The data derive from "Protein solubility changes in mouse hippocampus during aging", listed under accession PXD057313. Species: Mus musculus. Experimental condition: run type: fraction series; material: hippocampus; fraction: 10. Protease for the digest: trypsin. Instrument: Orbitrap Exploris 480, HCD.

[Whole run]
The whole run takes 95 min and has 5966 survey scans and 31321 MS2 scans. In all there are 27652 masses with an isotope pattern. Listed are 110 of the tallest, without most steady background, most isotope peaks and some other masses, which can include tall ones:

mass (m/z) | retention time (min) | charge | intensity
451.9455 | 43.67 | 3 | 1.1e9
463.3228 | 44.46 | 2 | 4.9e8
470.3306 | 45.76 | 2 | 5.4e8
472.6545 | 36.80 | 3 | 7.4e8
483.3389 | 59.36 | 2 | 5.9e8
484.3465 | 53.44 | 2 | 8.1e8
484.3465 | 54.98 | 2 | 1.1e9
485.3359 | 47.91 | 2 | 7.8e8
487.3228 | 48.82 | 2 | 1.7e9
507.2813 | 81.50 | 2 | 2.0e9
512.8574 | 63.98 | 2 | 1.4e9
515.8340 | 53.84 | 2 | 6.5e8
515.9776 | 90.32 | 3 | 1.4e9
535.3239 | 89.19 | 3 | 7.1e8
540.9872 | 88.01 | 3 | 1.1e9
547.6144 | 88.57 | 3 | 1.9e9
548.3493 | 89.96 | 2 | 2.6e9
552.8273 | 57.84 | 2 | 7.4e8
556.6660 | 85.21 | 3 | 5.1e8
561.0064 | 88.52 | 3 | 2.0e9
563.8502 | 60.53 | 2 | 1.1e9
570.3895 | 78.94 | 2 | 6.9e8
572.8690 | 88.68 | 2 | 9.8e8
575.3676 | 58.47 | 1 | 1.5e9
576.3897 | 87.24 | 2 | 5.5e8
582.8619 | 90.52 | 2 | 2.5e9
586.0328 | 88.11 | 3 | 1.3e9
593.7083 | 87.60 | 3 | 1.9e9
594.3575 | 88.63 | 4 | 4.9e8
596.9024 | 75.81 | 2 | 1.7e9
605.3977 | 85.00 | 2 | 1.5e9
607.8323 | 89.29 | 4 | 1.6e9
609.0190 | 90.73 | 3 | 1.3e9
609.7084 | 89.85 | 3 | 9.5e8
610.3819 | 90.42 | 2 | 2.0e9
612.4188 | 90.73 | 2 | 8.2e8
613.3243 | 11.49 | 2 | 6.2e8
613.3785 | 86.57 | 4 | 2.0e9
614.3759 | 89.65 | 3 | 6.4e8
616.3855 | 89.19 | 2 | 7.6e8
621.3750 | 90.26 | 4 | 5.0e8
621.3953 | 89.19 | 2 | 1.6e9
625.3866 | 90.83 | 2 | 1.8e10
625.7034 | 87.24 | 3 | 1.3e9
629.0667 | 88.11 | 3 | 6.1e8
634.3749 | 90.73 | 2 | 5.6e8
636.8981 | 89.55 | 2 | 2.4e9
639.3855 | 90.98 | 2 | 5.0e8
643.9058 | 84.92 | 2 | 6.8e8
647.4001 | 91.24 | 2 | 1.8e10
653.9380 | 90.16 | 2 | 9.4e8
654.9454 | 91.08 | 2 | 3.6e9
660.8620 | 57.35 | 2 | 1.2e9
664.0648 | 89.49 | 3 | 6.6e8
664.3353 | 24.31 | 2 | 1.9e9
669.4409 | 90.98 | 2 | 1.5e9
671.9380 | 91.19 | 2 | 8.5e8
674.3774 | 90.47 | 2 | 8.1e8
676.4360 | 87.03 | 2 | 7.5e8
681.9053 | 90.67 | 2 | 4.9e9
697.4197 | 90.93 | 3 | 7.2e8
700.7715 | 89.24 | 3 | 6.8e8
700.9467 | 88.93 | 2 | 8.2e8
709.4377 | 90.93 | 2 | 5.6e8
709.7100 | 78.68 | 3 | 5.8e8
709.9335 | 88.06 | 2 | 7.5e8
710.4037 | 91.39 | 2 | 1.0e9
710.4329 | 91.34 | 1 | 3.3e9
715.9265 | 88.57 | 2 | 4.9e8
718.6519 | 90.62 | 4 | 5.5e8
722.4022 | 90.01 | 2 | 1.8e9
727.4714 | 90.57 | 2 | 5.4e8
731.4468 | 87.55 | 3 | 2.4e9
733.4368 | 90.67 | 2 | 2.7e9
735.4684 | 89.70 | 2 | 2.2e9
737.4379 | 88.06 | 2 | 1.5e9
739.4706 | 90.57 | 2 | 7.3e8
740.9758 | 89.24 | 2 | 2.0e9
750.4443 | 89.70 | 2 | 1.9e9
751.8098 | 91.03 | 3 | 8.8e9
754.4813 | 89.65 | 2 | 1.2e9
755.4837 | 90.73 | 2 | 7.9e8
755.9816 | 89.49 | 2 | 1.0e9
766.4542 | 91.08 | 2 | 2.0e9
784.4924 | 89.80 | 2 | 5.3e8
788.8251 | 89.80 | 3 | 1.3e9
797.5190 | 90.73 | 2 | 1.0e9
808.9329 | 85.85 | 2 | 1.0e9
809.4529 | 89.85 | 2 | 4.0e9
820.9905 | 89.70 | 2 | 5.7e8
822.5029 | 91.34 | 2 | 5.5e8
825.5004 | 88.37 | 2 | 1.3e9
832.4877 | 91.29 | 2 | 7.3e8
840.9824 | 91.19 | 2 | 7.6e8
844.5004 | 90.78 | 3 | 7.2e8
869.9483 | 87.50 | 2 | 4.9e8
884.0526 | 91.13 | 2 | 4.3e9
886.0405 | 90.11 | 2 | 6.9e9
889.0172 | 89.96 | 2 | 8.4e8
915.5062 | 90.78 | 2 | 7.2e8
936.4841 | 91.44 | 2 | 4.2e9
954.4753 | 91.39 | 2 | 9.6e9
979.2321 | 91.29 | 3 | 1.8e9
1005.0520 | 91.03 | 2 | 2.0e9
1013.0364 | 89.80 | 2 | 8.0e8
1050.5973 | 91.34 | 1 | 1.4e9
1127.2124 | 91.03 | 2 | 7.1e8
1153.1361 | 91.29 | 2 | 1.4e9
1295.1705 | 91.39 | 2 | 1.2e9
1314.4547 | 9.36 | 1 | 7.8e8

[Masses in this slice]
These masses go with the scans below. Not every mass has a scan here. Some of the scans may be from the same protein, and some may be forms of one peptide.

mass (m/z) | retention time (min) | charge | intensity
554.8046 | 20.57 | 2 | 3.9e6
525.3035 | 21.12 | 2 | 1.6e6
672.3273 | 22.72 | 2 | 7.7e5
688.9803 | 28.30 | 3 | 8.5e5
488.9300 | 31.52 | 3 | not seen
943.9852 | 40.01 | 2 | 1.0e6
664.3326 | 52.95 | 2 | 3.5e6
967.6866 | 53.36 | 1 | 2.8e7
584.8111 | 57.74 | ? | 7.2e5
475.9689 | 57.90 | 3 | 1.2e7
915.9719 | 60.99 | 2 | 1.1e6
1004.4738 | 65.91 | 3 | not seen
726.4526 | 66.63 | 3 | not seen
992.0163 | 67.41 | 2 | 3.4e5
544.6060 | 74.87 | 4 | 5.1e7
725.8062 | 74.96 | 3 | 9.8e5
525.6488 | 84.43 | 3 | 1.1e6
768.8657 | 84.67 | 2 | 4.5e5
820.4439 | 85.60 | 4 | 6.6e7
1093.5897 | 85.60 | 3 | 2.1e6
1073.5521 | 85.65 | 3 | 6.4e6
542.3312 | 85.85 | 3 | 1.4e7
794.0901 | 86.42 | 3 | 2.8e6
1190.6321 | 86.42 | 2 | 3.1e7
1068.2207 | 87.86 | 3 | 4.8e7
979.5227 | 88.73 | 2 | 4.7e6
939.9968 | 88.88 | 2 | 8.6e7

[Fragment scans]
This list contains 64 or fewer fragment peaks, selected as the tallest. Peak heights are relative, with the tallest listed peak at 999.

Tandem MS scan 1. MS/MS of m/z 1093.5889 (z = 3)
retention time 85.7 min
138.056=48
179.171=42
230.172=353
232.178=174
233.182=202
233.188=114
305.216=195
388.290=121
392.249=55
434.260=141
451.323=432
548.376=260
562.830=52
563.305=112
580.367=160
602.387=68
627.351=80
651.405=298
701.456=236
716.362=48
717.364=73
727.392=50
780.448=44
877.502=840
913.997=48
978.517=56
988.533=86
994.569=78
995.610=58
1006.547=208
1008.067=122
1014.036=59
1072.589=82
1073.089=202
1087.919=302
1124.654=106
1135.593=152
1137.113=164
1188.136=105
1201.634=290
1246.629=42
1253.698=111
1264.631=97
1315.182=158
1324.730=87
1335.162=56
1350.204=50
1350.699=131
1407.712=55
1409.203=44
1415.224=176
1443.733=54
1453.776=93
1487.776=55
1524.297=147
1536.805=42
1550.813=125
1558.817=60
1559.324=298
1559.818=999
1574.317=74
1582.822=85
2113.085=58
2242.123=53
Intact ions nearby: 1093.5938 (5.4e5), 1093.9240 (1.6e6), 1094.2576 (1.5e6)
Fragment ions:
| m/z | ion |
|---|---|
| 451.32 | y1 |
| 580.37 | y2 |
| 651.41 | y3 |
| 780.45 | y4 |
| 877.50 | y5 |
| 1006.55 | y6 |
| 1135.59 | y7 |
| 1264.63 | y8 |
| 434.26 | b1 |
| 563.31 | b2 |
| 995.61 | b3 |
| 1124.65 | b4 |
| 562.83 | b4^2 |
| 1253.70 | b5 |
| 627.35 | b5^2 |
| 1324.73 | b6 |
| 1453.78 | b7 |
| 727.39 | b7^2 |
| 1582.82 | b8 |
| 1008.07 | b9^2 |
| 1072.59 | b10^2 |
| 1137.11 | b11^2 |
| 1201.63 | b12^2 |
| 1350.20 | b15^2 |
| 988.53 | y6-H2O |
| 1246.63 | y8-H2O |
| 1087.92 | precursor-NH3^3 |
| 305.22 | whole tag |
| 1073.09 | b10^2 13C |
| 1350.70 | b15^2 13C |
Call: [+304.2071]-EEK[+304.2071]EEAEEK[+304.2071]EEEPEAEK[+304.2071]
How sure: very high
From: Neurofilament medium polypeptide (Nefm, P08553)

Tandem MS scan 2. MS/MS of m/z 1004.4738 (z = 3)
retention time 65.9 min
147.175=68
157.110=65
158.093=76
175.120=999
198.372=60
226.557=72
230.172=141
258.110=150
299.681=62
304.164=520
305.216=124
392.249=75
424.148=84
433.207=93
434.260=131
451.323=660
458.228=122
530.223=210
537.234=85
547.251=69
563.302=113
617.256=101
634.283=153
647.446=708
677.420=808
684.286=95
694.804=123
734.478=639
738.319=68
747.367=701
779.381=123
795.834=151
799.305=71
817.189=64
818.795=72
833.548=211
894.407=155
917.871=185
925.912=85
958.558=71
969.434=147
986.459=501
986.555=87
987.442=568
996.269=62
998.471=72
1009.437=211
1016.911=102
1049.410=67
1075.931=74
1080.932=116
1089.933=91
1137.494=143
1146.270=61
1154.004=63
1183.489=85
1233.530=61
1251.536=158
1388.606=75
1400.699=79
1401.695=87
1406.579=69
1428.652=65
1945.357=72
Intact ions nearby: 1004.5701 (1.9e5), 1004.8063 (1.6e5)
Fragment ions:
| m/z | ion |
|---|---|
| 451.32 | y1 |
| 647.45 | y3 |
| 734.48 | y4 |
| 833.55 | y5 |
| 434.26 | b1 |
| 563.30 | b2 |
| 779.38 | b4 |
| 894.41 | b5 |
| 1009.44 | b6 |
| 1137.49 | b7 |
| 1251.54 | b8 |
| 1388.61 | b9 |
| 694.80 | b9^2 |
| 738.32 | b10^2 |
| 795.83 | b11^2 |
| 917.87 | b13^2 |
| 1089.93 | b16^2 |
| 1233.53 | b8-H2O |
| 1016.91 | b15-NH3^2 |
| 1080.93 | b16-H2O^2 |
| 998.47 | precursor-H2O^3 |
| 305.22 | whole tag |
Call: [+304.2071]-EESEDDQNHSDEDNTEVSPVK[+304.2071]
How sure: very high
From: Ras-specific guanine nucleotide-releasing factor 1 (Rasgrf1, P27671)

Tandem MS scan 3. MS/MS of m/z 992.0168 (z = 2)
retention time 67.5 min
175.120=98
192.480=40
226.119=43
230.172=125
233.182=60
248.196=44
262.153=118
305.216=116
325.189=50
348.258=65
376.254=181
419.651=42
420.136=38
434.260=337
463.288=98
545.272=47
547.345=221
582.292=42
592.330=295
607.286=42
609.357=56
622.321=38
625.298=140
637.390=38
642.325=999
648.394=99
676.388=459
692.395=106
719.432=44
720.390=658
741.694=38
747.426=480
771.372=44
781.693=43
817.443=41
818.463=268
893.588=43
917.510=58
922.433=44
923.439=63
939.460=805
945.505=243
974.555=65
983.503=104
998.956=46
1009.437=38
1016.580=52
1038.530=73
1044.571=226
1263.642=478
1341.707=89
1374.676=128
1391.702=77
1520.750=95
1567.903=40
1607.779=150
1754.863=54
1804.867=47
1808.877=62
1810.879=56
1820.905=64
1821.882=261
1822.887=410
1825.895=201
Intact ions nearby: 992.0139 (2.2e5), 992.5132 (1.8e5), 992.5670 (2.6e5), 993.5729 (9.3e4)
Fragment ions:
| m/z | ion |
|---|---|
| 175.12 | y1 |
| 262.15 | y2 |
| 545.27 | y5 |
| 642.33 | y6 |
| 771.37 | y7 |
| 939.46 | y9 |
| 1038.53 | y10 |
| 1263.64 | y12 |
| 1391.70 | y13 |
| 1520.75 | y14 |
| 1607.78 | y15 |
| 376.25 | b1 |
| 463.29 | b2 |
| 592.33 | b3 |
| 720.39 | b4 |
| 817.44 | b5 |
| 945.51 | b6 |
| 1044.57 | b7 |
| 1341.71 | b10 |
| 625.30 | y6-NH3 |
| 922.43 | y9-NH3 |
| 1374.68 | y13-NH3 |
| 348.26 | a1 |
| 692.40 | a4 |
| 917.51 | a6 |
| 1016.58 | a7 |
| 983.50 | precursor-NH3^2 |
| 226.12 | int. QP |
| 325.19 | int. PQV |
| 622.32 | int. PQVPAE |
| 305.22 | whole tag |
Call: [+304.2071]-ASEQPQVPAEPGPESR
How sure: very high
From: Semaphorin-6B (Sema6b, O54951)

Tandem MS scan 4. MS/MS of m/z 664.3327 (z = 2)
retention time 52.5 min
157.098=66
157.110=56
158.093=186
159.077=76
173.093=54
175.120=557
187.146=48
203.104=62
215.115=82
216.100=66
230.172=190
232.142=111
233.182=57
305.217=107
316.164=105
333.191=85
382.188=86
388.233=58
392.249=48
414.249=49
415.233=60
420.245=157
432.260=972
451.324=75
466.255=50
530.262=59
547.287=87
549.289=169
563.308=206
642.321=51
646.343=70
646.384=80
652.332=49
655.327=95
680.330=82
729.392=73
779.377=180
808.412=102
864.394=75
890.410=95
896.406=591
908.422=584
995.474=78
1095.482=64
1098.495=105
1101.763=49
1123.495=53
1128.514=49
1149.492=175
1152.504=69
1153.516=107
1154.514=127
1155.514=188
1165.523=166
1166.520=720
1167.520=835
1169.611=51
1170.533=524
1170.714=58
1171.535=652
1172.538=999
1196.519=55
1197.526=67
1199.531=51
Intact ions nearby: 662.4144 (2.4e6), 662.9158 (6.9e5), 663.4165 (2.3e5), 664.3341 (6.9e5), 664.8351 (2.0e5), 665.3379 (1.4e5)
Fragment ions:
| m/z | ion |
|---|---|
| 175.12 | y1 |
| 232.14 | y2 |
| 333.19 | y3 |
| 432.26 | y4 |
| 547.29 | y5 |
| 779.38 | y7 |
| 908.42 | y8 |
| 420.25 | b1 |
| 549.29 | b2 |
| 680.33 | b3 |
| 896.41 | b5 |
| 995.47 | b6 |
| 157.11 | y1-H2O |
| 158.09 | y1-NH3 |
| 215.12 | y2-NH3 |
| 316.16 | y3-NH3 |
| 414.25 | y4-H2O |
| 415.23 | y4-NH3 |
| 530.26 | y5-NH3 |
| 890.41 | y8-H2O |
| 392.25 | a1 |
| 652.33 | a3 |
| 655.33 | precursor-H2O^2 |
| 159.08 | int. TG |
| 305.22 | whole tag |
Call: [+304.2071]-DEMTDVTGR
How sure: very high
From: Protein argonaute-2 (Ago2, Q8CJG0)

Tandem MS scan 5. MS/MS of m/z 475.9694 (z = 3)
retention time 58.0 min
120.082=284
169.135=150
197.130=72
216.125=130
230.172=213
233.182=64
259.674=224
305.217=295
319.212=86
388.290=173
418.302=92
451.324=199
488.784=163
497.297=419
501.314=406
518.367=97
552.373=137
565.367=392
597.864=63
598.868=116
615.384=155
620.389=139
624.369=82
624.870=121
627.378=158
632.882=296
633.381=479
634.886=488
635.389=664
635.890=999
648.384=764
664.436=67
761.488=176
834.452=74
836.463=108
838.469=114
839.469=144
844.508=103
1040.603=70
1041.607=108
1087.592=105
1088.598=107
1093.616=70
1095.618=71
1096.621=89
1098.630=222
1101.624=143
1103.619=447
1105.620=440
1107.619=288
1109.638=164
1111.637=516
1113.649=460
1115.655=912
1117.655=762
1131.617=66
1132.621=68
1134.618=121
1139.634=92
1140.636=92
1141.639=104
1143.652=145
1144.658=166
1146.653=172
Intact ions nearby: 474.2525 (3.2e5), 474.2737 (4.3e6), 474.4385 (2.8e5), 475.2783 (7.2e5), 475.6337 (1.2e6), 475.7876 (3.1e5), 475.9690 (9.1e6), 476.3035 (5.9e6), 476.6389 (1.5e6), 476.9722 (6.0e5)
Fragment ions:
| m/z | ion |
|---|---|
| 451.32 | y1 |
| 565.37 | y2 |
| 664.44 | y3 |
| 761.49 | y4 |
| 259.67 | b2^2 |
| 501.31 | b2-NH3 |
| 648.38 | b3-NH3 |
| 844.51 | b5-NH3 |
| 120.08 | immonium F |
| 305.22 | whole tag |
Call: [+304.2071]-GRFPVNK[+304.2071]
How sure: very high
From: Receptor-type tyrosine-protein phosphatase zeta (Ptprz1, B9EKR1)

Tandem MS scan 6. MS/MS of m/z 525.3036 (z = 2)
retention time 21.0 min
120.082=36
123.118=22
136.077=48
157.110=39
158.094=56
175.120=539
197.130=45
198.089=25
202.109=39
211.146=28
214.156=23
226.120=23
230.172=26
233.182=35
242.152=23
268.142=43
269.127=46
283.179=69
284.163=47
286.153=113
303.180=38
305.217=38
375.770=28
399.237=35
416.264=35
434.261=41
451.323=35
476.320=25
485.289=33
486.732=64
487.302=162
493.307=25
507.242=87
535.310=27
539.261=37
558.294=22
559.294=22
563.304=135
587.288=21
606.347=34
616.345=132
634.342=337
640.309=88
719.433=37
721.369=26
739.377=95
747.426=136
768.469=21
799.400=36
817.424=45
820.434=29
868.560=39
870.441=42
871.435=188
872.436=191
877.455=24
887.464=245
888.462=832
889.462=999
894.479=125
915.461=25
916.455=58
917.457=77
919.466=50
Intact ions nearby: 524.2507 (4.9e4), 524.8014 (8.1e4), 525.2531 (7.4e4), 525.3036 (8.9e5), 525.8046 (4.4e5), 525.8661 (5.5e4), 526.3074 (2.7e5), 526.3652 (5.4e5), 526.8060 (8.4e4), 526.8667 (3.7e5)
Fragment ions:
| m/z | ion |
|---|---|
| 175.12 | y1 |
| 303.18 | y3 |
| 416.26 | y4 |
| 487.30 | y5 |
| 616.35 | y6 |
| 434.26 | b1 |
| 563.30 | b2 |
| 634.34 | b3 |
| 747.43 | b4 |
| 157.11 | y1-H2O |
| 158.09 | y1-NH3 |
| 286.15 | y3-NH3 |
| 399.24 | y4-NH3 |
| 535.31 | a2 |
| 606.35 | a3 |
| 719.43 | a4 |
| 242.15 | int. LAG |
| 305.22 | whole tag |
Call: [+304.2071]-EEALAGR
How sure: moderate
From: Centrosomal protein CCDC61 (Ccdc61, Q3UJV1), if the peptide is right

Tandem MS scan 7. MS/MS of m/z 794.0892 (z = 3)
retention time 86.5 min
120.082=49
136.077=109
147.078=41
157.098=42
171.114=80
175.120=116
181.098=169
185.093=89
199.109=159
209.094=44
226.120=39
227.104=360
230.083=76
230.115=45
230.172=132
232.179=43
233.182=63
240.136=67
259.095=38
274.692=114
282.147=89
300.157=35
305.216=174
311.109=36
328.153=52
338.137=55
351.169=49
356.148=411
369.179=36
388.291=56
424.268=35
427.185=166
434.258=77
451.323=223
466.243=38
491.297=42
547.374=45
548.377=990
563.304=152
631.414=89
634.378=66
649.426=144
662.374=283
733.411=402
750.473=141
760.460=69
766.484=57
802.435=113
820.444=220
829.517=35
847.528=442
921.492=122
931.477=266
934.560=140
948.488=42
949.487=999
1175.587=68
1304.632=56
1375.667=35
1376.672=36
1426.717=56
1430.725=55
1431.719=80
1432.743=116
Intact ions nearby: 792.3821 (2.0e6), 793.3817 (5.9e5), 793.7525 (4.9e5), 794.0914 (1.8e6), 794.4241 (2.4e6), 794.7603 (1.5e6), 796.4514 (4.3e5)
Fragment ions:
| m/z | ion |
|---|---|
| 451.32 | y1 |
| 548.38 | y2 |
| 274.69 | y2^2 |
| 649.43 | y3 |
| 750.47 | y4 |
| 847.53 | y5 |
| 424.27 | y5^2 |
| 934.56 | y6 |
| 434.26 | b1 |
| 563.30 | b2 |
| 662.37 | b3 |
| 733.41 | b4 |
| 820.44 | b5 |
| 949.49 | b6 |
| 1175.59 | b8 |
| 1304.63 | b9 |
| 1375.67 | b10 |
| 631.41 | y3-H2O |
| 829.52 | y5-H2O |
| 802.44 | b5-H2O |
| 931.48 | b6-H2O |
| 634.38 | a3 |
| 921.49 | a6 |
| 157.10 | int. SP-CO |
| 171.11 | int. VA |
| 181.10 | int. PT-H2O |
| 185.09 | int. SP |
| 199.11 | int. PT |
| 209.09 | int. EP-H2O |
| 227.10 | int. EP |
| 230.12 | int. AAS |
| 259.10 | int. EE |
| 282.15 | int. EVA-H2O |
| 300.16 | int. EVA |
| 338.14 | int. EPE-H2O |
| 356.15 | int. EPE |
| 427.19 | int. PEEA |
| 305.22 | whole tag |
| 1376.67 | b10 13C |
Call: [+304.2071]-EEVASEPEEAASPTTPK[+304.2071]
How sure: very high
From: Nucleolar protein 56 (Nop56, Q9D6Z1)

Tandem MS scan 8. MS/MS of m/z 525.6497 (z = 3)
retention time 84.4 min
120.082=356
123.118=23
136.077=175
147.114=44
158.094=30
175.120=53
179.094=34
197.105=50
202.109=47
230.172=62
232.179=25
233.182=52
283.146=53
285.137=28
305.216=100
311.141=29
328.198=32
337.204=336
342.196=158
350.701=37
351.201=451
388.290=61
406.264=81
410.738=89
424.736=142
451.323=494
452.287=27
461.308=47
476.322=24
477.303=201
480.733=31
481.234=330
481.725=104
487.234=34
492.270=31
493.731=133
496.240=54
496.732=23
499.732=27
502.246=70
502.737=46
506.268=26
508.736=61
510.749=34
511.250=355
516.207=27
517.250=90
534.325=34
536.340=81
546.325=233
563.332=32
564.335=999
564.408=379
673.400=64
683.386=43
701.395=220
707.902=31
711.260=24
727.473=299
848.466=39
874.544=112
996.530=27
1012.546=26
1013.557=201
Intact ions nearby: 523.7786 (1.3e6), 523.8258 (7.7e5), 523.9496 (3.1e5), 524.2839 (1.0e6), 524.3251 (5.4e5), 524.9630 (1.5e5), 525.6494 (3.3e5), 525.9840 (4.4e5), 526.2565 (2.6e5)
Fragment ions:
| m/z | ion |
|---|---|
| 451.32 | y1 |
| 564.41 | y2 |
| 727.47 | y3 |
| 874.54 | y4 |
| 406.26 | b1 |
| 477.30 | b2 |
| 564.34 | b3 |
| 701.40 | b4 |
| 351.20 | b4^2 |
| 848.47 | b5 |
| 424.74 | b5^2 |
| 506.27 | b6^2 |
| 546.33 | b3-H2O |
| 683.39 | b4-H2O |
| 342.20 | b4-H2O^2 |
| 536.34 | a3 |
| 673.40 | a4 |
| 283.15 | int. FY-CO |
| 285.14 | int. HF |
| 311.14 | int. FY |
| 120.08 | immonium F |
| 136.08 | immonium Y |
| 305.22 | whole tag |
Call: [+304.2071]-TASHFYIK[+304.2071]
How sure: very high
From: Activating signal cointegrator 1 complex subunit 3 (Ascc3, E9PZJ8)

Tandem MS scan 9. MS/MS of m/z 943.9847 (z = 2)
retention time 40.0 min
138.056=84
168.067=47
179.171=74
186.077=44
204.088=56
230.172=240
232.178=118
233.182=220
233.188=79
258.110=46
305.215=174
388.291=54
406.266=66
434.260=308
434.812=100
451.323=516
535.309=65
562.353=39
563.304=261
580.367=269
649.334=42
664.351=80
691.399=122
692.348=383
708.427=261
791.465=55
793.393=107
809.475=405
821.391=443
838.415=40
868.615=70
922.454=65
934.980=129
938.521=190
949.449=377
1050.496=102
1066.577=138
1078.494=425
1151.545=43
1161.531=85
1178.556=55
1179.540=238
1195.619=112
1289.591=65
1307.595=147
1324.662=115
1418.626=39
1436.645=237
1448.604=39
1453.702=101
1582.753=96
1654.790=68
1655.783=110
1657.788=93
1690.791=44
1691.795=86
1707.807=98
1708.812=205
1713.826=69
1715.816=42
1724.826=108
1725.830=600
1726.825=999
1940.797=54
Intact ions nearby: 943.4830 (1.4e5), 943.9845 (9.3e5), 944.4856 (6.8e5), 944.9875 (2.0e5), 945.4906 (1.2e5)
Fragment ions:
| m/z | ion |
|---|---|
| 451.32 | y1 |
| 580.37 | y2 |
| 708.43 | y3 |
| 809.48 | y4 |
| 938.52 | y5 |
| 1066.58 | y6 |
| 1195.62 | y7 |
| 1324.66 | y8 |
| 1453.70 | y9 |
| 434.26 | b1 |
| 563.30 | b2 |
| 692.35 | b3 |
| 821.39 | b4 |
| 949.45 | b5 |
| 1078.49 | b6 |
| 1179.54 | b7 |
| 1307.60 | b8 |
| 1436.65 | b9 |
| 562.35 | y2-H2O |
| 691.40 | y3-NH3 |
| 791.47 | y4-H2O |
| 1161.53 | b7-H2O |
| 1289.59 | b8-H2O |
| 1418.63 | b9-H2O |
| 406.27 | a1 |
| 535.31 | a2 |
| 664.35 | a3 |
| 793.39 | a4 |
| 1050.50 | a6 |
| 1151.55 | a7 |
| 934.98 | precursor-H2O^2 |
| 258.11 | int. EQ |
| 305.22 | whole tag |
Call: [+304.2071]-EEEEQETQEK[+304.2071]
How sure: very high
From: Neurofilament medium polypeptide (Nefm, P08553)

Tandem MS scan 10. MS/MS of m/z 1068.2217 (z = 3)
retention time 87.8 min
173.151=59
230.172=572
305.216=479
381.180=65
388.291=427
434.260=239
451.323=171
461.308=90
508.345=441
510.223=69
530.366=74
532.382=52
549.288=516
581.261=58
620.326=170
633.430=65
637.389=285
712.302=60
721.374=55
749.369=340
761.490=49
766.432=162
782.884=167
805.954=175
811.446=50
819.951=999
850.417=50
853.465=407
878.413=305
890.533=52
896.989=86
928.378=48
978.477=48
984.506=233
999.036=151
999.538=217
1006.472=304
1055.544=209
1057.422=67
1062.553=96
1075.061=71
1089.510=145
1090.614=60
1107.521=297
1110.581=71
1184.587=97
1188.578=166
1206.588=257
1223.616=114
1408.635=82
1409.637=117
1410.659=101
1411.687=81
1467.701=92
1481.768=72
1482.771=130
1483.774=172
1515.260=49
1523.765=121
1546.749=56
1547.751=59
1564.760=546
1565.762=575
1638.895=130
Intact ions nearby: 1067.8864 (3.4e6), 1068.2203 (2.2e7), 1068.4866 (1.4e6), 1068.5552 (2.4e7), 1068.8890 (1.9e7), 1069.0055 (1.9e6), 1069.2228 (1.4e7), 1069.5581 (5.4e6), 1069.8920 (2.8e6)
Fragment ions:
| m/z | ion |
|---|---|
| 451.32 | y1 |
| 508.35 | y2 |
| 637.39 | y3 |
| 766.43 | y4 |
| 853.47 | y5 |
| 984.51 | y6 |
| 1055.54 | y7 |
| 1184.59 | y8 |
| 1467.70 | y11 |
| 1564.76 | y12 |
| 782.88 | y12^2 |
| 999.04 | y13^2 |
| 434.26 | b1 |
| 549.29 | b2 |
| 620.33 | b3 |
| 749.37 | b4 |
| 878.41 | b5 |
| 1006.47 | b6 |
| 1107.52 | b7 |
| 1206.59 | b8 |
| 1638.90 | b9 |
| 819.95 | b9^2 |
| 896.99 | b11^2 |
| 1546.75 | y12-H2O |
| 1089.51 | b7-H2O |
| 1188.58 | b8-H2O |
| 721.37 | a4 |
| 850.42 | a5 |
| 978.48 | a6 |
| 1062.55 | precursor-NH3^3 |
| 381.18 | int. PGPE |
| 510.22 | int. PGPEE |
| 530.37 | int. K[+304.2071]P |
| 532.38 | int. VK[+304.2071] |
| 581.26 | int. PGPEEA |
| 633.43 | int. TVK[+304.2071] |
| 761.49 | int. QTVK[+304.2071] |
| 305.22 | whole tag |
| 999.54 | y13^2 13C |
| 1547.75 | y12-H2O 13C |
| 1565.76 | y12 13C |
Call: [+304.2071]-EDAEEQTVK[+304.2071]PGPEEAMSEEGK[+304.2071]
How sure: very high
From: Microtubule-associated protein 1A (Map1a, Q9QYR6)

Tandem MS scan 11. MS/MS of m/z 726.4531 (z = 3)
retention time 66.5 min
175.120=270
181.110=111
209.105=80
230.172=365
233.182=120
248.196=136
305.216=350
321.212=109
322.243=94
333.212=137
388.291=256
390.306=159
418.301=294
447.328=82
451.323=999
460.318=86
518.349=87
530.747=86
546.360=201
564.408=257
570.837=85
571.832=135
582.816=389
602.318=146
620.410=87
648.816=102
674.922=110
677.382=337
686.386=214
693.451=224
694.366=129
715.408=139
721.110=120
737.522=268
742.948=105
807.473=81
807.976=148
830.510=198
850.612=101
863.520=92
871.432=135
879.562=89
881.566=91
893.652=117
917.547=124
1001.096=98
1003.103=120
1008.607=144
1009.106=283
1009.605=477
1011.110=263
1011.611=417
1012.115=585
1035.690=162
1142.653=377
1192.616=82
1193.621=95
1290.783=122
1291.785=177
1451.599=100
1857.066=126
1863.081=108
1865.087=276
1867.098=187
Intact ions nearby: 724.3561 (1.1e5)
Fragment ions:
| m/z | ion |
|---|---|
| 451.32 | y1 |
| 564.41 | y2 |
| 693.45 | y3 |
| 830.51 | y4 |
| 917.55 | y5 |
| 1142.65 | y7 |
| 571.83 | y7^2 |
| 418.30 | b1 |
| 546.36 | b2 |
| 1035.69 | b4 |
| 518.35 | b4^2 |
| 742.95 | b8^2 |
| 807.47 | b9^2 |
| 807.98 | y9-NH3^2 |
| 390.31 | a1 |
| 305.22 | whole tag |
Call: [+304.2071]-LQGK[+304.2071]PQSHELK[+304.2071]
How sure: very high
From: NudC domain-containing protein 3 (Nudcd3, Q8R1N4)

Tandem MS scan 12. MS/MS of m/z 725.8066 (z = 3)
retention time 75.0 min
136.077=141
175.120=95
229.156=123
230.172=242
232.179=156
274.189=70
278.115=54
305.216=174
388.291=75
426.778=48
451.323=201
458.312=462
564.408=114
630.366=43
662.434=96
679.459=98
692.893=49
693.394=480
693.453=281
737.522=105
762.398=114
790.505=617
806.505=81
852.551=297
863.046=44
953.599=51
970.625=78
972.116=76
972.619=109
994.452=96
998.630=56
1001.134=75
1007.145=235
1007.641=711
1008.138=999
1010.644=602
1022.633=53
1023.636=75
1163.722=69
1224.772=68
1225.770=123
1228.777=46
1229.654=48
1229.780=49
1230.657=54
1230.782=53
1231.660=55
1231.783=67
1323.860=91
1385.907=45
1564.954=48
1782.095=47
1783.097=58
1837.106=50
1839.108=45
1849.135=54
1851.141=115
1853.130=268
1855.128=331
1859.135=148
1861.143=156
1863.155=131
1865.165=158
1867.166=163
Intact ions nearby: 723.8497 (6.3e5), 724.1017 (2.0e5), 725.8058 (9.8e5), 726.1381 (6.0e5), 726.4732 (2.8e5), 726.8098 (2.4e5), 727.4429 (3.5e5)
Fragment ions:
| m/z | ion |
|---|---|
| 451.32 | y1 |
| 564.41 | y2 |
| 693.45 | y3 |
| 790.51 | y4 |
| 1323.86 | y6 |
| 662.43 | y6^2 |
| 737.52 | b1 |
| 852.55 | b2 |
| 426.78 | b2^2 |
| 953.60 | b3 |
| 1385.91 | b4 |
| 806.51 | b6^2 |
| 863.05 | b7^2 |
| 305.22 | whole tag |
Call: [+304.2071]-K[+304.2071]DTK[+304.2071]PELK[+304.2071]
How sure: very high
From: Microtubule-associated protein 1A (Map1a, Q9QYR6)

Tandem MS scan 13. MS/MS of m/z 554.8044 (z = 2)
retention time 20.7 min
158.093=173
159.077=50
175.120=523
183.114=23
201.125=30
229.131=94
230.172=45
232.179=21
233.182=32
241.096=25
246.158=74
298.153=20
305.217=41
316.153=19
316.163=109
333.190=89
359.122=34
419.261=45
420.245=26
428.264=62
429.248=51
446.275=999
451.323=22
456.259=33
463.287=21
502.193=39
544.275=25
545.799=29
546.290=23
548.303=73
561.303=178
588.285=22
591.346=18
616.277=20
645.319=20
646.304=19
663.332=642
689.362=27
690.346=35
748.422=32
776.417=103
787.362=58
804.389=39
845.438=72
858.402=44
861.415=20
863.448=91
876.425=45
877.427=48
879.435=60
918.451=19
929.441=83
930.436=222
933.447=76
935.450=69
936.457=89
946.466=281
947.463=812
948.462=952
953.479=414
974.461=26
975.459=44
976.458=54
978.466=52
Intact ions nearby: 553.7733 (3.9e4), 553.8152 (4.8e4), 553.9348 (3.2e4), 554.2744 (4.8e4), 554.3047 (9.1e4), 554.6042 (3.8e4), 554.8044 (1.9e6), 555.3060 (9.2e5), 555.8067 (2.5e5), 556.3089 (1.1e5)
Fragment ions:
| m/z | ion |
|---|---|
| 175.12 | y1 |
| 246.16 | y2 |
| 333.19 | y3 |
| 446.28 | y4 |
| 561.30 | y5 |
| 690.35 | y6 |
| 419.26 | b1 |
| 548.30 | b2 |
| 663.33 | b3 |
| 776.42 | b4 |
| 863.45 | b5 |
| 158.09 | y1-NH3 |
| 229.13 | y2-NH3 |
| 316.16 | y3-NH3 |
| 428.26 | y4-H2O |
| 429.25 | y4-NH3 |
| 544.28 | y5-NH3 |
| 645.32 | b3-H2O |
| 646.30 | b3-NH3 |
| 845.44 | b5-H2O |
| 748.42 | a4 |
| 545.80 | precursor-H2O^2 |
| 546.29 | precursor-NH3^2 |
| 159.08 | int. SA |
| 183.11 | int. IS-H2O |
| 201.13 | int. IS |
| 316.15 | int. DIS |
| 305.22 | whole tag |
Call: [+304.2071]-NEDISAR
How sure: high
From: Ras-specific guanine nucleotide-releasing factor 1 (Rasgrf1, P27671)

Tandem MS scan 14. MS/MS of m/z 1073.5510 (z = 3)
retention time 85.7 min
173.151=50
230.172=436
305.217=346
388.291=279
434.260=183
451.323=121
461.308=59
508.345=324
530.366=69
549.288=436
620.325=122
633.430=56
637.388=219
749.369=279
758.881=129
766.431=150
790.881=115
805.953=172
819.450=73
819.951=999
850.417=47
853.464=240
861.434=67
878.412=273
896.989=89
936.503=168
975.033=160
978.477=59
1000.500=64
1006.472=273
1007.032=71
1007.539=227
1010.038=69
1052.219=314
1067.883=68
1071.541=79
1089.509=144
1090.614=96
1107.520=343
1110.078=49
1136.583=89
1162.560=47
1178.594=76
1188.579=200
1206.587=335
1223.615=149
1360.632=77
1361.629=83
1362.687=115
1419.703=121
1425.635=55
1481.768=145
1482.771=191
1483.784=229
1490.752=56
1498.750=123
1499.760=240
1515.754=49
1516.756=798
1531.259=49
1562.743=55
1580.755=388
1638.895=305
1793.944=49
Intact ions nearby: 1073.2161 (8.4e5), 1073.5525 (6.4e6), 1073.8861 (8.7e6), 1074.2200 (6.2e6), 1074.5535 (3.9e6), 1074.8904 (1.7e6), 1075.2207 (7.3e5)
Against scan 10, the neutral mass is about 15.99 Da heavier. Shared peaks include scan 10's b9, b9^2, b11^2, y1, y2, y3, y4 and y5. Moved by the same mass, divided by the ion's charge: scan 10's y6 to 1000.50, y7 to 1071.54, y12 to 1580.76, y12^2 to 790.88, y13^2 to 1007.03.
Fragment ions:
| m/z | ion |
|---|---|
| 451.32 | y1 |
| 508.35 | y2 |
| 637.39 | y3 |
| 766.43 | y4 |
| 853.46 | y5 |
| 1000.50 | y6 |
| 1071.54 | y7 |
| 1580.76 | y12 |
| 790.88 | y12^2 |
| 1007.03 | y13^2 |
| 434.26 | b1 |
| 549.29 | b2 |
| 620.33 | b3 |
| 749.37 | b4 |
| 878.41 | b5 |
| 1006.47 | b6 |
| 1107.52 | b7 |
| 1206.59 | b8 |
| 1638.90 | b9 |
| 819.95 | b9^2 |
| 896.99 | b11^2 |
| 1010.04 | b13^2 |
| 1110.08 | b15^2 |
| 1007.54 | y7-CH4SO |
| 1136.58 | y8-CH4SO |
| 1362.69 | y10-CH4SO |
| 1419.70 | y11-CH4SO |
| 1516.76 | y12-CH4SO |
| 1562.74 | y12-H2O |
| 758.88 | y12-CH4SO^2 |
| 975.03 | y13-CH4SO^2 |
| 1089.51 | b7-H2O |
| 1188.58 | b8-H2O |
| 936.50 | b12-H2O^2 |
| 850.42 | a5 |
| 978.48 | a6 |
| 1178.59 | a8 |
| 1052.22 | precursor-CH4SO^3 |
| 1067.88 | precursor-NH3^3 |
| 530.37 | int. K[+304.2071]P |
| 633.43 | int. TVK[+304.2071] |
| 305.22 | whole tag |
Call: [+304.2071]-EDAEEQTVK[+304.2071]PGPEEAM[+15.9949]SEEGK[+304.2071]
How sure: very high
From: Microtubule-associated protein 1A (Map1a, Q9QYR6)

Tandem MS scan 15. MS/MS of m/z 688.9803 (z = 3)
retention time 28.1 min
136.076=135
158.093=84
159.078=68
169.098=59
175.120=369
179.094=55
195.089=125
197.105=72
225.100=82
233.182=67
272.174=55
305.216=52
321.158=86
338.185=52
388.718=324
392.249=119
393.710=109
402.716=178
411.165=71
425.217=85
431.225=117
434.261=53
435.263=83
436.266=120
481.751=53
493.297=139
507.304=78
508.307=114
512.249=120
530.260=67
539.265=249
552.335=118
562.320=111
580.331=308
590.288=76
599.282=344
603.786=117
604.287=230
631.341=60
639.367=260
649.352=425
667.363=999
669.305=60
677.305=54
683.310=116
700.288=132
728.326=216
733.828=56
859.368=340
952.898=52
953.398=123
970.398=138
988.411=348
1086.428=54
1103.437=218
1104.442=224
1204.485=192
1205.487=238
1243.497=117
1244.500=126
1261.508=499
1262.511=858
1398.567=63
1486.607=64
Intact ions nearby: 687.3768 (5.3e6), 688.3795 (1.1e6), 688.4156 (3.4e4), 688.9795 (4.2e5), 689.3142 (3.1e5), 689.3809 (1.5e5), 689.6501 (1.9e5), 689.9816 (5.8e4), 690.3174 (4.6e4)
Fragment ions:
| m/z | ion |
|---|---|
| 175.12 | y1 |
| 338.19 | y2 |
| 425.22 | y3 |
| 512.25 | y4 |
| 599.28 | y5 |
| 728.33 | y6 |
| 859.37 | y7 |
| 988.41 | y8 |
| 1103.44 | y9 |
| 1204.49 | y10 |
| 1261.51 | y11 |
| 1398.57 | y12 |
| 392.25 | b1 |
| 493.30 | b2 |
| 580.33 | b3 |
| 667.36 | b4 |
| 402.72 | b5^2 |
| 431.23 | b6^2 |
| 481.75 | b7^2 |
| 539.27 | b8^2 |
| 603.79 | b9^2 |
| 669.31 | b10^2 |
| 733.83 | b11^2 |
| 158.09 | y1-NH3 |
| 321.16 | y2-NH3 |
| 970.40 | y8-H2O |
| 1243.50 | y11-H2O |
| 562.32 | b3-H2O |
| 649.35 | b4-H2O |
| 393.71 | b5-H2O^2 |
| 530.26 | b8-H2O^2 |
| 552.34 | a3 |
| 639.37 | a4 |
| 683.31 | precursor-NH3^3 |
| 159.08 | int. GT |
| 195.09 | int. HG |
| 197.11 | int. SH-CO |
| 225.10 | int. SH |
| 411.17 | int. HGTD |
| 136.08 | immonium Y |
| 305.22 | whole tag |
| 1104.44 | y9 13C |
| 1205.49 | y10 13C |
| 1244.50 | y11-H2O 13C |
Call: [+304.2071]-STSSHGTDEMESSSYR
How sure: very high
From: PHD finger protein 6 (Phf6, Q9D4J7)

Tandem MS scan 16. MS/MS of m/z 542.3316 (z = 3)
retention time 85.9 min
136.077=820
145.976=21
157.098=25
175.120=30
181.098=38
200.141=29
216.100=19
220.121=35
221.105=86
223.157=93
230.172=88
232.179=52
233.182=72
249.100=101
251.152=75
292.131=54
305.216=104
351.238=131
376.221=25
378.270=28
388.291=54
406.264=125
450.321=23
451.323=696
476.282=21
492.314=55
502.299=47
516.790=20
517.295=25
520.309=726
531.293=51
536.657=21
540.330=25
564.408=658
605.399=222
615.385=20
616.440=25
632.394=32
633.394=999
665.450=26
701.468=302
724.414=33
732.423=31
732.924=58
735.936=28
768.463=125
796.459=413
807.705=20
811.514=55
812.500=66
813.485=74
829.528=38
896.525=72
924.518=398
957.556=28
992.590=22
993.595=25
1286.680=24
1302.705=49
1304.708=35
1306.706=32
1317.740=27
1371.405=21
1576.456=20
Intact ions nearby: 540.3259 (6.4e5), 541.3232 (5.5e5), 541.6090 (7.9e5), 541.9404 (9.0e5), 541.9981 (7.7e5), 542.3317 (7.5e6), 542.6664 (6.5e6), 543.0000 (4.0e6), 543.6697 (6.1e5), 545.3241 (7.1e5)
Fragment ions:
| m/z | ion |
|---|---|
| 451.32 | y1 |
| 564.41 | y2 |
| 701.47 | y3 |
| 351.24 | y3^2 |
| 829.53 | y4 |
| 992.59 | y5 |
| 406.26 | b1 |
| 520.31 | b2 |
| 633.39 | b3 |
| 796.46 | b4 |
| 924.52 | b5 |
| 531.29 | b6^2 |
| 811.51 | y4-H2O |
| 812.50 | y4-NH3 |
| 502.30 | b2-H2O |
| 615.39 | b3-H2O |
| 378.27 | a1 |
| 492.31 | a2 |
| 605.40 | a3 |
| 768.46 | a4 |
| 896.53 | a5 |
| 536.66 | precursor-NH3^3 |
| 223.16 | int. HL-CO |
| 251.15 | int. HL |
| 292.13 | int. YQ |
| 136.08 | immonium Y |
| 305.22 | whole tag |
| 993.60 | y5 13C |
Call: [+304.2071]-TNLYQHLK[+304.2071]
How sure: very high
From: Nesprin-1 (Syne1, Q6ZWR6)

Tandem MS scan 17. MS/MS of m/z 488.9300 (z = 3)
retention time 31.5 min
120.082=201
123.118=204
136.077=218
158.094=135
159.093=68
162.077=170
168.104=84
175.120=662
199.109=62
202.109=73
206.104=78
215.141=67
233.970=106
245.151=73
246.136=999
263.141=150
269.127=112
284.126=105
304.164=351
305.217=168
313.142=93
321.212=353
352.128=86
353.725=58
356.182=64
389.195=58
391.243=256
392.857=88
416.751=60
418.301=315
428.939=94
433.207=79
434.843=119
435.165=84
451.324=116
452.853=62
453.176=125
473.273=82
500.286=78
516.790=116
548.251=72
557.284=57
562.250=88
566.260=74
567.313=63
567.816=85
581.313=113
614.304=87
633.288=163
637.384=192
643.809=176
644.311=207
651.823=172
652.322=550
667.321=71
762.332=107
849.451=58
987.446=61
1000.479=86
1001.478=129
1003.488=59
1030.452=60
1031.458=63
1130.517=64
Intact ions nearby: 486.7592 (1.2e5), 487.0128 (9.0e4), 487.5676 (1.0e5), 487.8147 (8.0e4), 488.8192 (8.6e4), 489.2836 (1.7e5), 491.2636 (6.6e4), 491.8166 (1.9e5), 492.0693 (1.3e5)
Fragment ions:
| m/z | ion |
|---|---|
| 175.12 | y1 |
| 304.16 | y2 |
| 433.21 | y3 |
| 562.25 | y4 |
| 633.29 | y5 |
| 762.33 | y6 |
| 418.30 | b1 |
| 416.75 | b4^2 |
| 516.79 | b6^2 |
| 581.31 | b7^2 |
| 158.09 | y1-NH3 |
| 1030.45 | y8-NH3 |
| 305.22 | whole tag |
| 1031.46 | y8-NH3 13C |
Call: [+304.2071]-LEREAEEER
How sure: very high
From: Tyrosine-protein kinase BAZ1B (Baz1b, Q9Z277)

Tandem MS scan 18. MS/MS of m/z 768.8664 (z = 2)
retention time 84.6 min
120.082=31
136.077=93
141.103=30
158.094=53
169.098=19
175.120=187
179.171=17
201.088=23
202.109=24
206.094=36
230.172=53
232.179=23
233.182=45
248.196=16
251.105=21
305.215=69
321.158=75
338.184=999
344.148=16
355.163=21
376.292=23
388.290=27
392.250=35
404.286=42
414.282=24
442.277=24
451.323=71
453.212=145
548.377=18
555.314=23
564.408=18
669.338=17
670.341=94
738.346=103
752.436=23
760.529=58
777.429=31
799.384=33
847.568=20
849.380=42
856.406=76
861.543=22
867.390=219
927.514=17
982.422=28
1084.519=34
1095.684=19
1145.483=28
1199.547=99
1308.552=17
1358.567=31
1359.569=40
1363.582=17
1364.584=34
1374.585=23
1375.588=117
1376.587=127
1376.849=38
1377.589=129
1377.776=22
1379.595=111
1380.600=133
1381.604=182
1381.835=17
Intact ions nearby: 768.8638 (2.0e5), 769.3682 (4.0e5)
Fragment ions:
| m/z | ion |
|---|---|
| 175.12 | y1 |
| 338.18 | y2 |
| 453.21 | y3 |
| 738.35 | y6 |
| 867.39 | y7 |
| 982.42 | y8 |
| 1145.48 | y9 |
| 392.25 | b1 |
| 555.31 | b2 |
| 670.34 | b3 |
| 799.38 | b4 |
| 856.41 | b5 |
| 1084.52 | b7 |
| 1199.55 | b8 |
| 158.09 | y1-NH3 |
| 321.16 | y2-NH3 |
| 849.38 | y7-H2O |
| 344.15 | int. LDD |
| 136.08 | immonium Y |
| 305.22 | whole tag |
Call: [+304.2071]-SYDEGLDDYR
How sure: very high
From: Rho GTPase-activating protein 21 (Arhgap21, Q6DFV3)

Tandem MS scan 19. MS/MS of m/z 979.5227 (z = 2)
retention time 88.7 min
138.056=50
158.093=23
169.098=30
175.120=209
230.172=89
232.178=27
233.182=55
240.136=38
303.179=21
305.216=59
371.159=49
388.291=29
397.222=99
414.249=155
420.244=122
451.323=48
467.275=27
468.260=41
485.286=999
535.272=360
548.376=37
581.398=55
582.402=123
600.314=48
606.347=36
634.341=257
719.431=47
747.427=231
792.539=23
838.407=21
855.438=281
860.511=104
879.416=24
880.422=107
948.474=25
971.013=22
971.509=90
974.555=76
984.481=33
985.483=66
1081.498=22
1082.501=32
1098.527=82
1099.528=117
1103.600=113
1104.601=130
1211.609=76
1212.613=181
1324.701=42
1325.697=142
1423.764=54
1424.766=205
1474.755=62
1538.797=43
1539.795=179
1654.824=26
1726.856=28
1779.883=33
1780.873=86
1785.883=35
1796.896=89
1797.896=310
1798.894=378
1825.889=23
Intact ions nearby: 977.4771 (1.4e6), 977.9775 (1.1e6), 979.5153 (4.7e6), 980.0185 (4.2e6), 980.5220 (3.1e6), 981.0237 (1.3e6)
Fragment ions:
| m/z | ion |
|---|---|
| 175.12 | y1 |
| 414.25 | y4 |
| 485.29 | y5 |
| 600.31 | y6 |
| 855.44 | y9 |
| 984.48 | y10 |
| 1098.53 | y11 |
| 1211.61 | y12 |
| 1324.70 | y13 |
| 1423.76 | y14 |
| 1538.80 | y15 |
| 420.24 | b1 |
| 535.27 | b2 |
| 634.34 | b3 |
| 747.43 | b4 |
| 860.51 | b5 |
| 974.56 | b6 |
| 1103.60 | b7 |
| 158.09 | y1-NH3 |
| 397.22 | y4-NH3 |
| 468.26 | y5-NH3 |
| 838.41 | y9-NH3 |
| 1081.50 | y11-NH3 |
| 606.35 | a3 |
| 719.43 | a4 |
| 971.01 | precursor-NH3^2 |
| 169.10 | int. AP |
| 240.14 | int. APA |
| 371.16 | int. PSAD |
| 305.22 | whole tag |
| 1104.60 | b7 13C |
Call: [+304.2071]-DDVILNEPSADAPAAR
How sure: very high
From: Integral membrane protein 2B (Itm2b, O89051)

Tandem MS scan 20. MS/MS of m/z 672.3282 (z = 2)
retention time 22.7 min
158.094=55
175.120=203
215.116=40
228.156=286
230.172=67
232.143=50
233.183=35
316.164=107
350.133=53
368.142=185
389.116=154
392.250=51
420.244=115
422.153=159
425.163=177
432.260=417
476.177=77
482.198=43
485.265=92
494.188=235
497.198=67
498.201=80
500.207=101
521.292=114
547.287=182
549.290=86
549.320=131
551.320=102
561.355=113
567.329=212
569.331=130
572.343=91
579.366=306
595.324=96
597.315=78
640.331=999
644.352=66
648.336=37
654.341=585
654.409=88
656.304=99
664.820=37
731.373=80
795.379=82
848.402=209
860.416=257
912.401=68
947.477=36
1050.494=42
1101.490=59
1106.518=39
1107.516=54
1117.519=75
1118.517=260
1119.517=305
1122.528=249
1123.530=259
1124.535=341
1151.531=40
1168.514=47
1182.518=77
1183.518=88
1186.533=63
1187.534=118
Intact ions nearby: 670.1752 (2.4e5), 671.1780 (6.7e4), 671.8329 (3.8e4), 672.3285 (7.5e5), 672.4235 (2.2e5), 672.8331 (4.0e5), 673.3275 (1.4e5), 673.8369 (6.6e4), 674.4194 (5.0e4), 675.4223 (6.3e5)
Relative to scan 4, the neutral mass is about 15.99 Da heavier. The peaks in common include that scan's b1, b2, y1, y2, y4 and y5. Shifted by that mass: scan 4's b5 to 912.40, y7 to 795.38.
Fragment ions:
| m/z | ion |
|---|---|
| 175.12 | y1 |
| 232.14 | y2 |
| 432.26 | y4 |
| 547.29 | y5 |
| 648.34 | y6 |
| 795.38 | y7 |
| 420.24 | b1 |
| 549.29 | b2 |
| 912.40 | b5 |
| 158.09 | y1-NH3 |
| 215.12 | y2-NH3 |
| 316.16 | y3-NH3 |
| 731.37 | y7-CH4SO |
| 860.42 | y8-CH4SO |
| 848.40 | b5-CH4SO |
| 947.48 | b6-CH4SO |
| 1151.53 | b8-H2O |
| 392.25 | a1 |
| 521.29 | a2 |
| 640.33 | precursor-CH4SO^2 |
Call: [+304.2071]-DEM[+15.9949]TDVTGR
How sure: very high
From: Protein argonaute-2 (Ago2, Q8CJG0)

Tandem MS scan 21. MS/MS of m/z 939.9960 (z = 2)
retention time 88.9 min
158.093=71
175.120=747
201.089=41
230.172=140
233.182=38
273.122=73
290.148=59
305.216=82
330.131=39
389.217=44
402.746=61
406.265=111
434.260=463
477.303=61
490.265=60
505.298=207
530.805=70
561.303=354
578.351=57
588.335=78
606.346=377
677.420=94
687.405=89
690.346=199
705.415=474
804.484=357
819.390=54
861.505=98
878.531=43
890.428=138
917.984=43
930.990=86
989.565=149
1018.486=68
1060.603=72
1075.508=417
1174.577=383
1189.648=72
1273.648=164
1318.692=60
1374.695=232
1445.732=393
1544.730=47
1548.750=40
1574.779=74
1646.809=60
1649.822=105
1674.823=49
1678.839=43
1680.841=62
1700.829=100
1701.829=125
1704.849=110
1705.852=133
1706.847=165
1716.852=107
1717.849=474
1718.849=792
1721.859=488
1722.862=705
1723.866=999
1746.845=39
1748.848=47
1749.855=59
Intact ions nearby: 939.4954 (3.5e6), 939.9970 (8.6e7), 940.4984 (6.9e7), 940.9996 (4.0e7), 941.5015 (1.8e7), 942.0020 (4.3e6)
Fragment ions:
| m/z | ion |
|---|---|
| 175.12 | y1 |
| 290.15 | y2 |
| 389.22 | y3 |
| 490.27 | y4 |
| 561.30 | y5 |
| 690.35 | y6 |
| 819.39 | y7 |
| 890.43 | y8 |
| 1018.49 | y9 |
| 1075.51 | y10 |
| 1174.58 | y11 |
| 1273.65 | y12 |
| 1374.70 | y13 |
| 1445.73 | y14 |
| 434.26 | b1 |
| 505.30 | b2 |
| 606.35 | b3 |
| 705.42 | b4 |
| 804.48 | b5 |
| 861.51 | b6 |
| 989.57 | b7 |
| 1060.60 | b8 |
| 1189.65 | b9 |
| 1318.69 | b10 |
| 158.09 | y1-NH3 |
| 273.12 | y2-NH3 |
| 588.34 | b3-H2O |
| 687.41 | b4-H2O |
| 406.27 | a1 |
| 477.30 | a2 |
| 578.35 | a3 |
| 677.42 | a4 |
| 930.99 | precursor-H2O^2 |
| 201.09 | int. AE |
| 330.13 | int. AEE |
| 305.22 | whole tag |
Call: [+304.2071]-EATVVGQAEEATVDR
How sure: very high
From: A-kinase anchor protein 5 (Akap5, D3YVF0)

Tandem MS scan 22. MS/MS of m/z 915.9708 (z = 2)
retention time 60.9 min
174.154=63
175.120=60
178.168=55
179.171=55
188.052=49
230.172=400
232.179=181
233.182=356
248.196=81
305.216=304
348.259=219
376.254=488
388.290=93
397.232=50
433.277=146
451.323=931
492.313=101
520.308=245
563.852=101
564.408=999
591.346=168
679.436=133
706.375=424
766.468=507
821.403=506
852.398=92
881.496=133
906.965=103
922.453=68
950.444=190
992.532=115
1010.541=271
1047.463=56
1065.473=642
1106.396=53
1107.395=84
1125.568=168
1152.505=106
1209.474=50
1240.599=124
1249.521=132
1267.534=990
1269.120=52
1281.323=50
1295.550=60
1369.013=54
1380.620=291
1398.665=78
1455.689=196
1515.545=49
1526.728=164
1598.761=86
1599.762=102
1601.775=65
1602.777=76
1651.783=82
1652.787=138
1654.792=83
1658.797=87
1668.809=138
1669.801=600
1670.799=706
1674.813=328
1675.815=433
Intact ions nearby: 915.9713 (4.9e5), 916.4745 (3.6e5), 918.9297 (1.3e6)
Fragment ions:
| m/z | ion |
|---|---|
| 451.32 | y1 |
| 564.41 | y2 |
| 679.44 | y3 |
| 766.47 | y4 |
| 881.50 | y5 |
| 1010.54 | y6 |
| 1125.57 | y7 |
| 1240.60 | y8 |
| 1398.67 | y10 |
| 1455.69 | y11 |
| 376.25 | b1 |
| 433.28 | b2 |
| 520.31 | b3 |
| 591.35 | b4 |
| 706.38 | b5 |
| 821.40 | b6 |
| 950.44 | b7 |
| 1065.47 | b8 |
| 1152.51 | b9 |
| 1267.53 | b10 |
| 1380.62 | b11 |
| 992.53 | y6-H2O |
| 1047.46 | b8-H2O |
| 1249.52 | b10-H2O |
| 348.26 | a1 |
| 492.31 | a3 |
| 922.45 | a7 |
| 906.97 | precursor-H2O^2 |
| 305.22 | whole tag |
Call: [+304.2071]-AGSADDEDSDIK[+304.2071]
How sure: very high
From: Ras-specific guanine nucleotide-releasing factor 1 (Rasgrf1, P27671)

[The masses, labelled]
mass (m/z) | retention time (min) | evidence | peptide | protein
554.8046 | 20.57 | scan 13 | [+304.2071]-NEDISAR | Rasgrf1
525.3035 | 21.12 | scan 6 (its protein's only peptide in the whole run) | [+304.2071]-EEALAGR (uncertain) | Ccdc61, if the peptide is right (rests on one peptide)
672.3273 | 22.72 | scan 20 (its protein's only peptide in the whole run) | [+304.2071]-DEM[+15.9949]TDVTGR | Ago2 (rests on one peptide)
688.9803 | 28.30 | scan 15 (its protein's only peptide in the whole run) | [+304.2071]-STSSHGTDEMESSSYR | Phf6 (rests on one peptide)
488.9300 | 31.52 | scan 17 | [+304.2071]-LEREAEEER | Baz1b
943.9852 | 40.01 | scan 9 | [+304.2071]-EEEEQETQEK[+304.2071] | Nefm
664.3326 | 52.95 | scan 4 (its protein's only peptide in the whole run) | [+304.2071]-DEMTDVTGR | Ago2 (rests on one peptide)
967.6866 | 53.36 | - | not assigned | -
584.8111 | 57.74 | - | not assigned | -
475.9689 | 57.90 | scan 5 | [+304.2071]-GRFPVNK[+304.2071] | Ptprz1
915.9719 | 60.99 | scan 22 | [+304.2071]-AGSADDEDSDIK[+304.2071] | Rasgrf1
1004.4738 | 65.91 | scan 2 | [+304.2071]-EESEDDQNHSDEDNTEVSPVK[+304.2071] | Rasgrf1
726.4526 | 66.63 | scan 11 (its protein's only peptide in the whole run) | [+304.2071]-LQGK[+304.2071]PQSHELK[+304.2071] | Nudcd3 (rests on one peptide)
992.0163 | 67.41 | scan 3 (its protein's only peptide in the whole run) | [+304.2071]-ASEQPQVPAEPGPESR | Sema6b (rests on one peptide)
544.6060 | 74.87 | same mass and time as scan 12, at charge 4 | [+304.2071]-K[+304.2071]DTK[+304.2071]PELK[+304.2071] | Map1a
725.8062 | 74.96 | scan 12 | [+304.2071]-K[+304.2071]DTK[+304.2071]PELK[+304.2071] | Map1a
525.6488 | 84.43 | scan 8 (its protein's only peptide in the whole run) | [+304.2071]-TASHFYIK[+304.2071] | Ascc3 (rests on one peptide)
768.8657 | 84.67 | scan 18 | [+304.2071]-SYDEGLDDYR | Arhgap21
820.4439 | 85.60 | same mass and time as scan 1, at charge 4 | [+304.2071]-EEK[+304.2071]EEAEEK[+304.2071]EEEPEAEK[+304.2071] | Nefm
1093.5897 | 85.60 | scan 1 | [+304.2071]-EEK[+304.2071]EEAEEK[+304.2071]EEEPEAEK[+304.2071] | Nefm
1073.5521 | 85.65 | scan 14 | [+304.2071]-EDAEEQTVK[+304.2071]PGPEEAM[+15.9949]SEEGK[+304.2071] | Map1a
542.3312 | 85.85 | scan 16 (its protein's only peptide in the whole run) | [+304.2071]-TNLYQHLK[+304.2071] | Syne1 (rests on one peptide)
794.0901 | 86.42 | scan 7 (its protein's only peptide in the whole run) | [+304.2071]-EEVASEPEEAASPTTPK[+304.2071] | Nop56 (rests on one peptide)
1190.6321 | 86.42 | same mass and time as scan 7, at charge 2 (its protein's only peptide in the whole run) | [+304.2071]-EEVASEPEEAASPTTPK[+304.2071] | Nop56 (rests on one peptide)
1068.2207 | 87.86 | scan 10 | [+304.2071]-EDAEEQTVK[+304.2071]PGPEEAMSEEGK[+304.2071] | Map1a
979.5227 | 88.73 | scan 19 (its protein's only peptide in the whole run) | [+304.2071]-DDVILNEPSADAPAAR | Itm2b (rests on one peptide)
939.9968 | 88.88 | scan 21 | [+304.2071]-EATVVGQAEEATVDR | Akap5

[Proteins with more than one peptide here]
- Scans 1 and 9: 2 peptides of Neurofilament medium polypeptide (Nefm, P08553). These scans cover residues 485-501 and 742-751 of its 848 residues.
- Scans 2, 13 and 22: 3 peptides of Ras-specific guanine nucleotide-releasing factor 1 (Rasgrf1, P27671). These scans cover residues 197-208, 828-848 and 1089-1095 of its 1262 residues.
- Scans 10, 12 and 14: 2 peptides of Microtubule-associated protein 1A (Map1a, Q9QYR6). These scans cover residues 450-457 and 1036-1056 of its 2776 residues.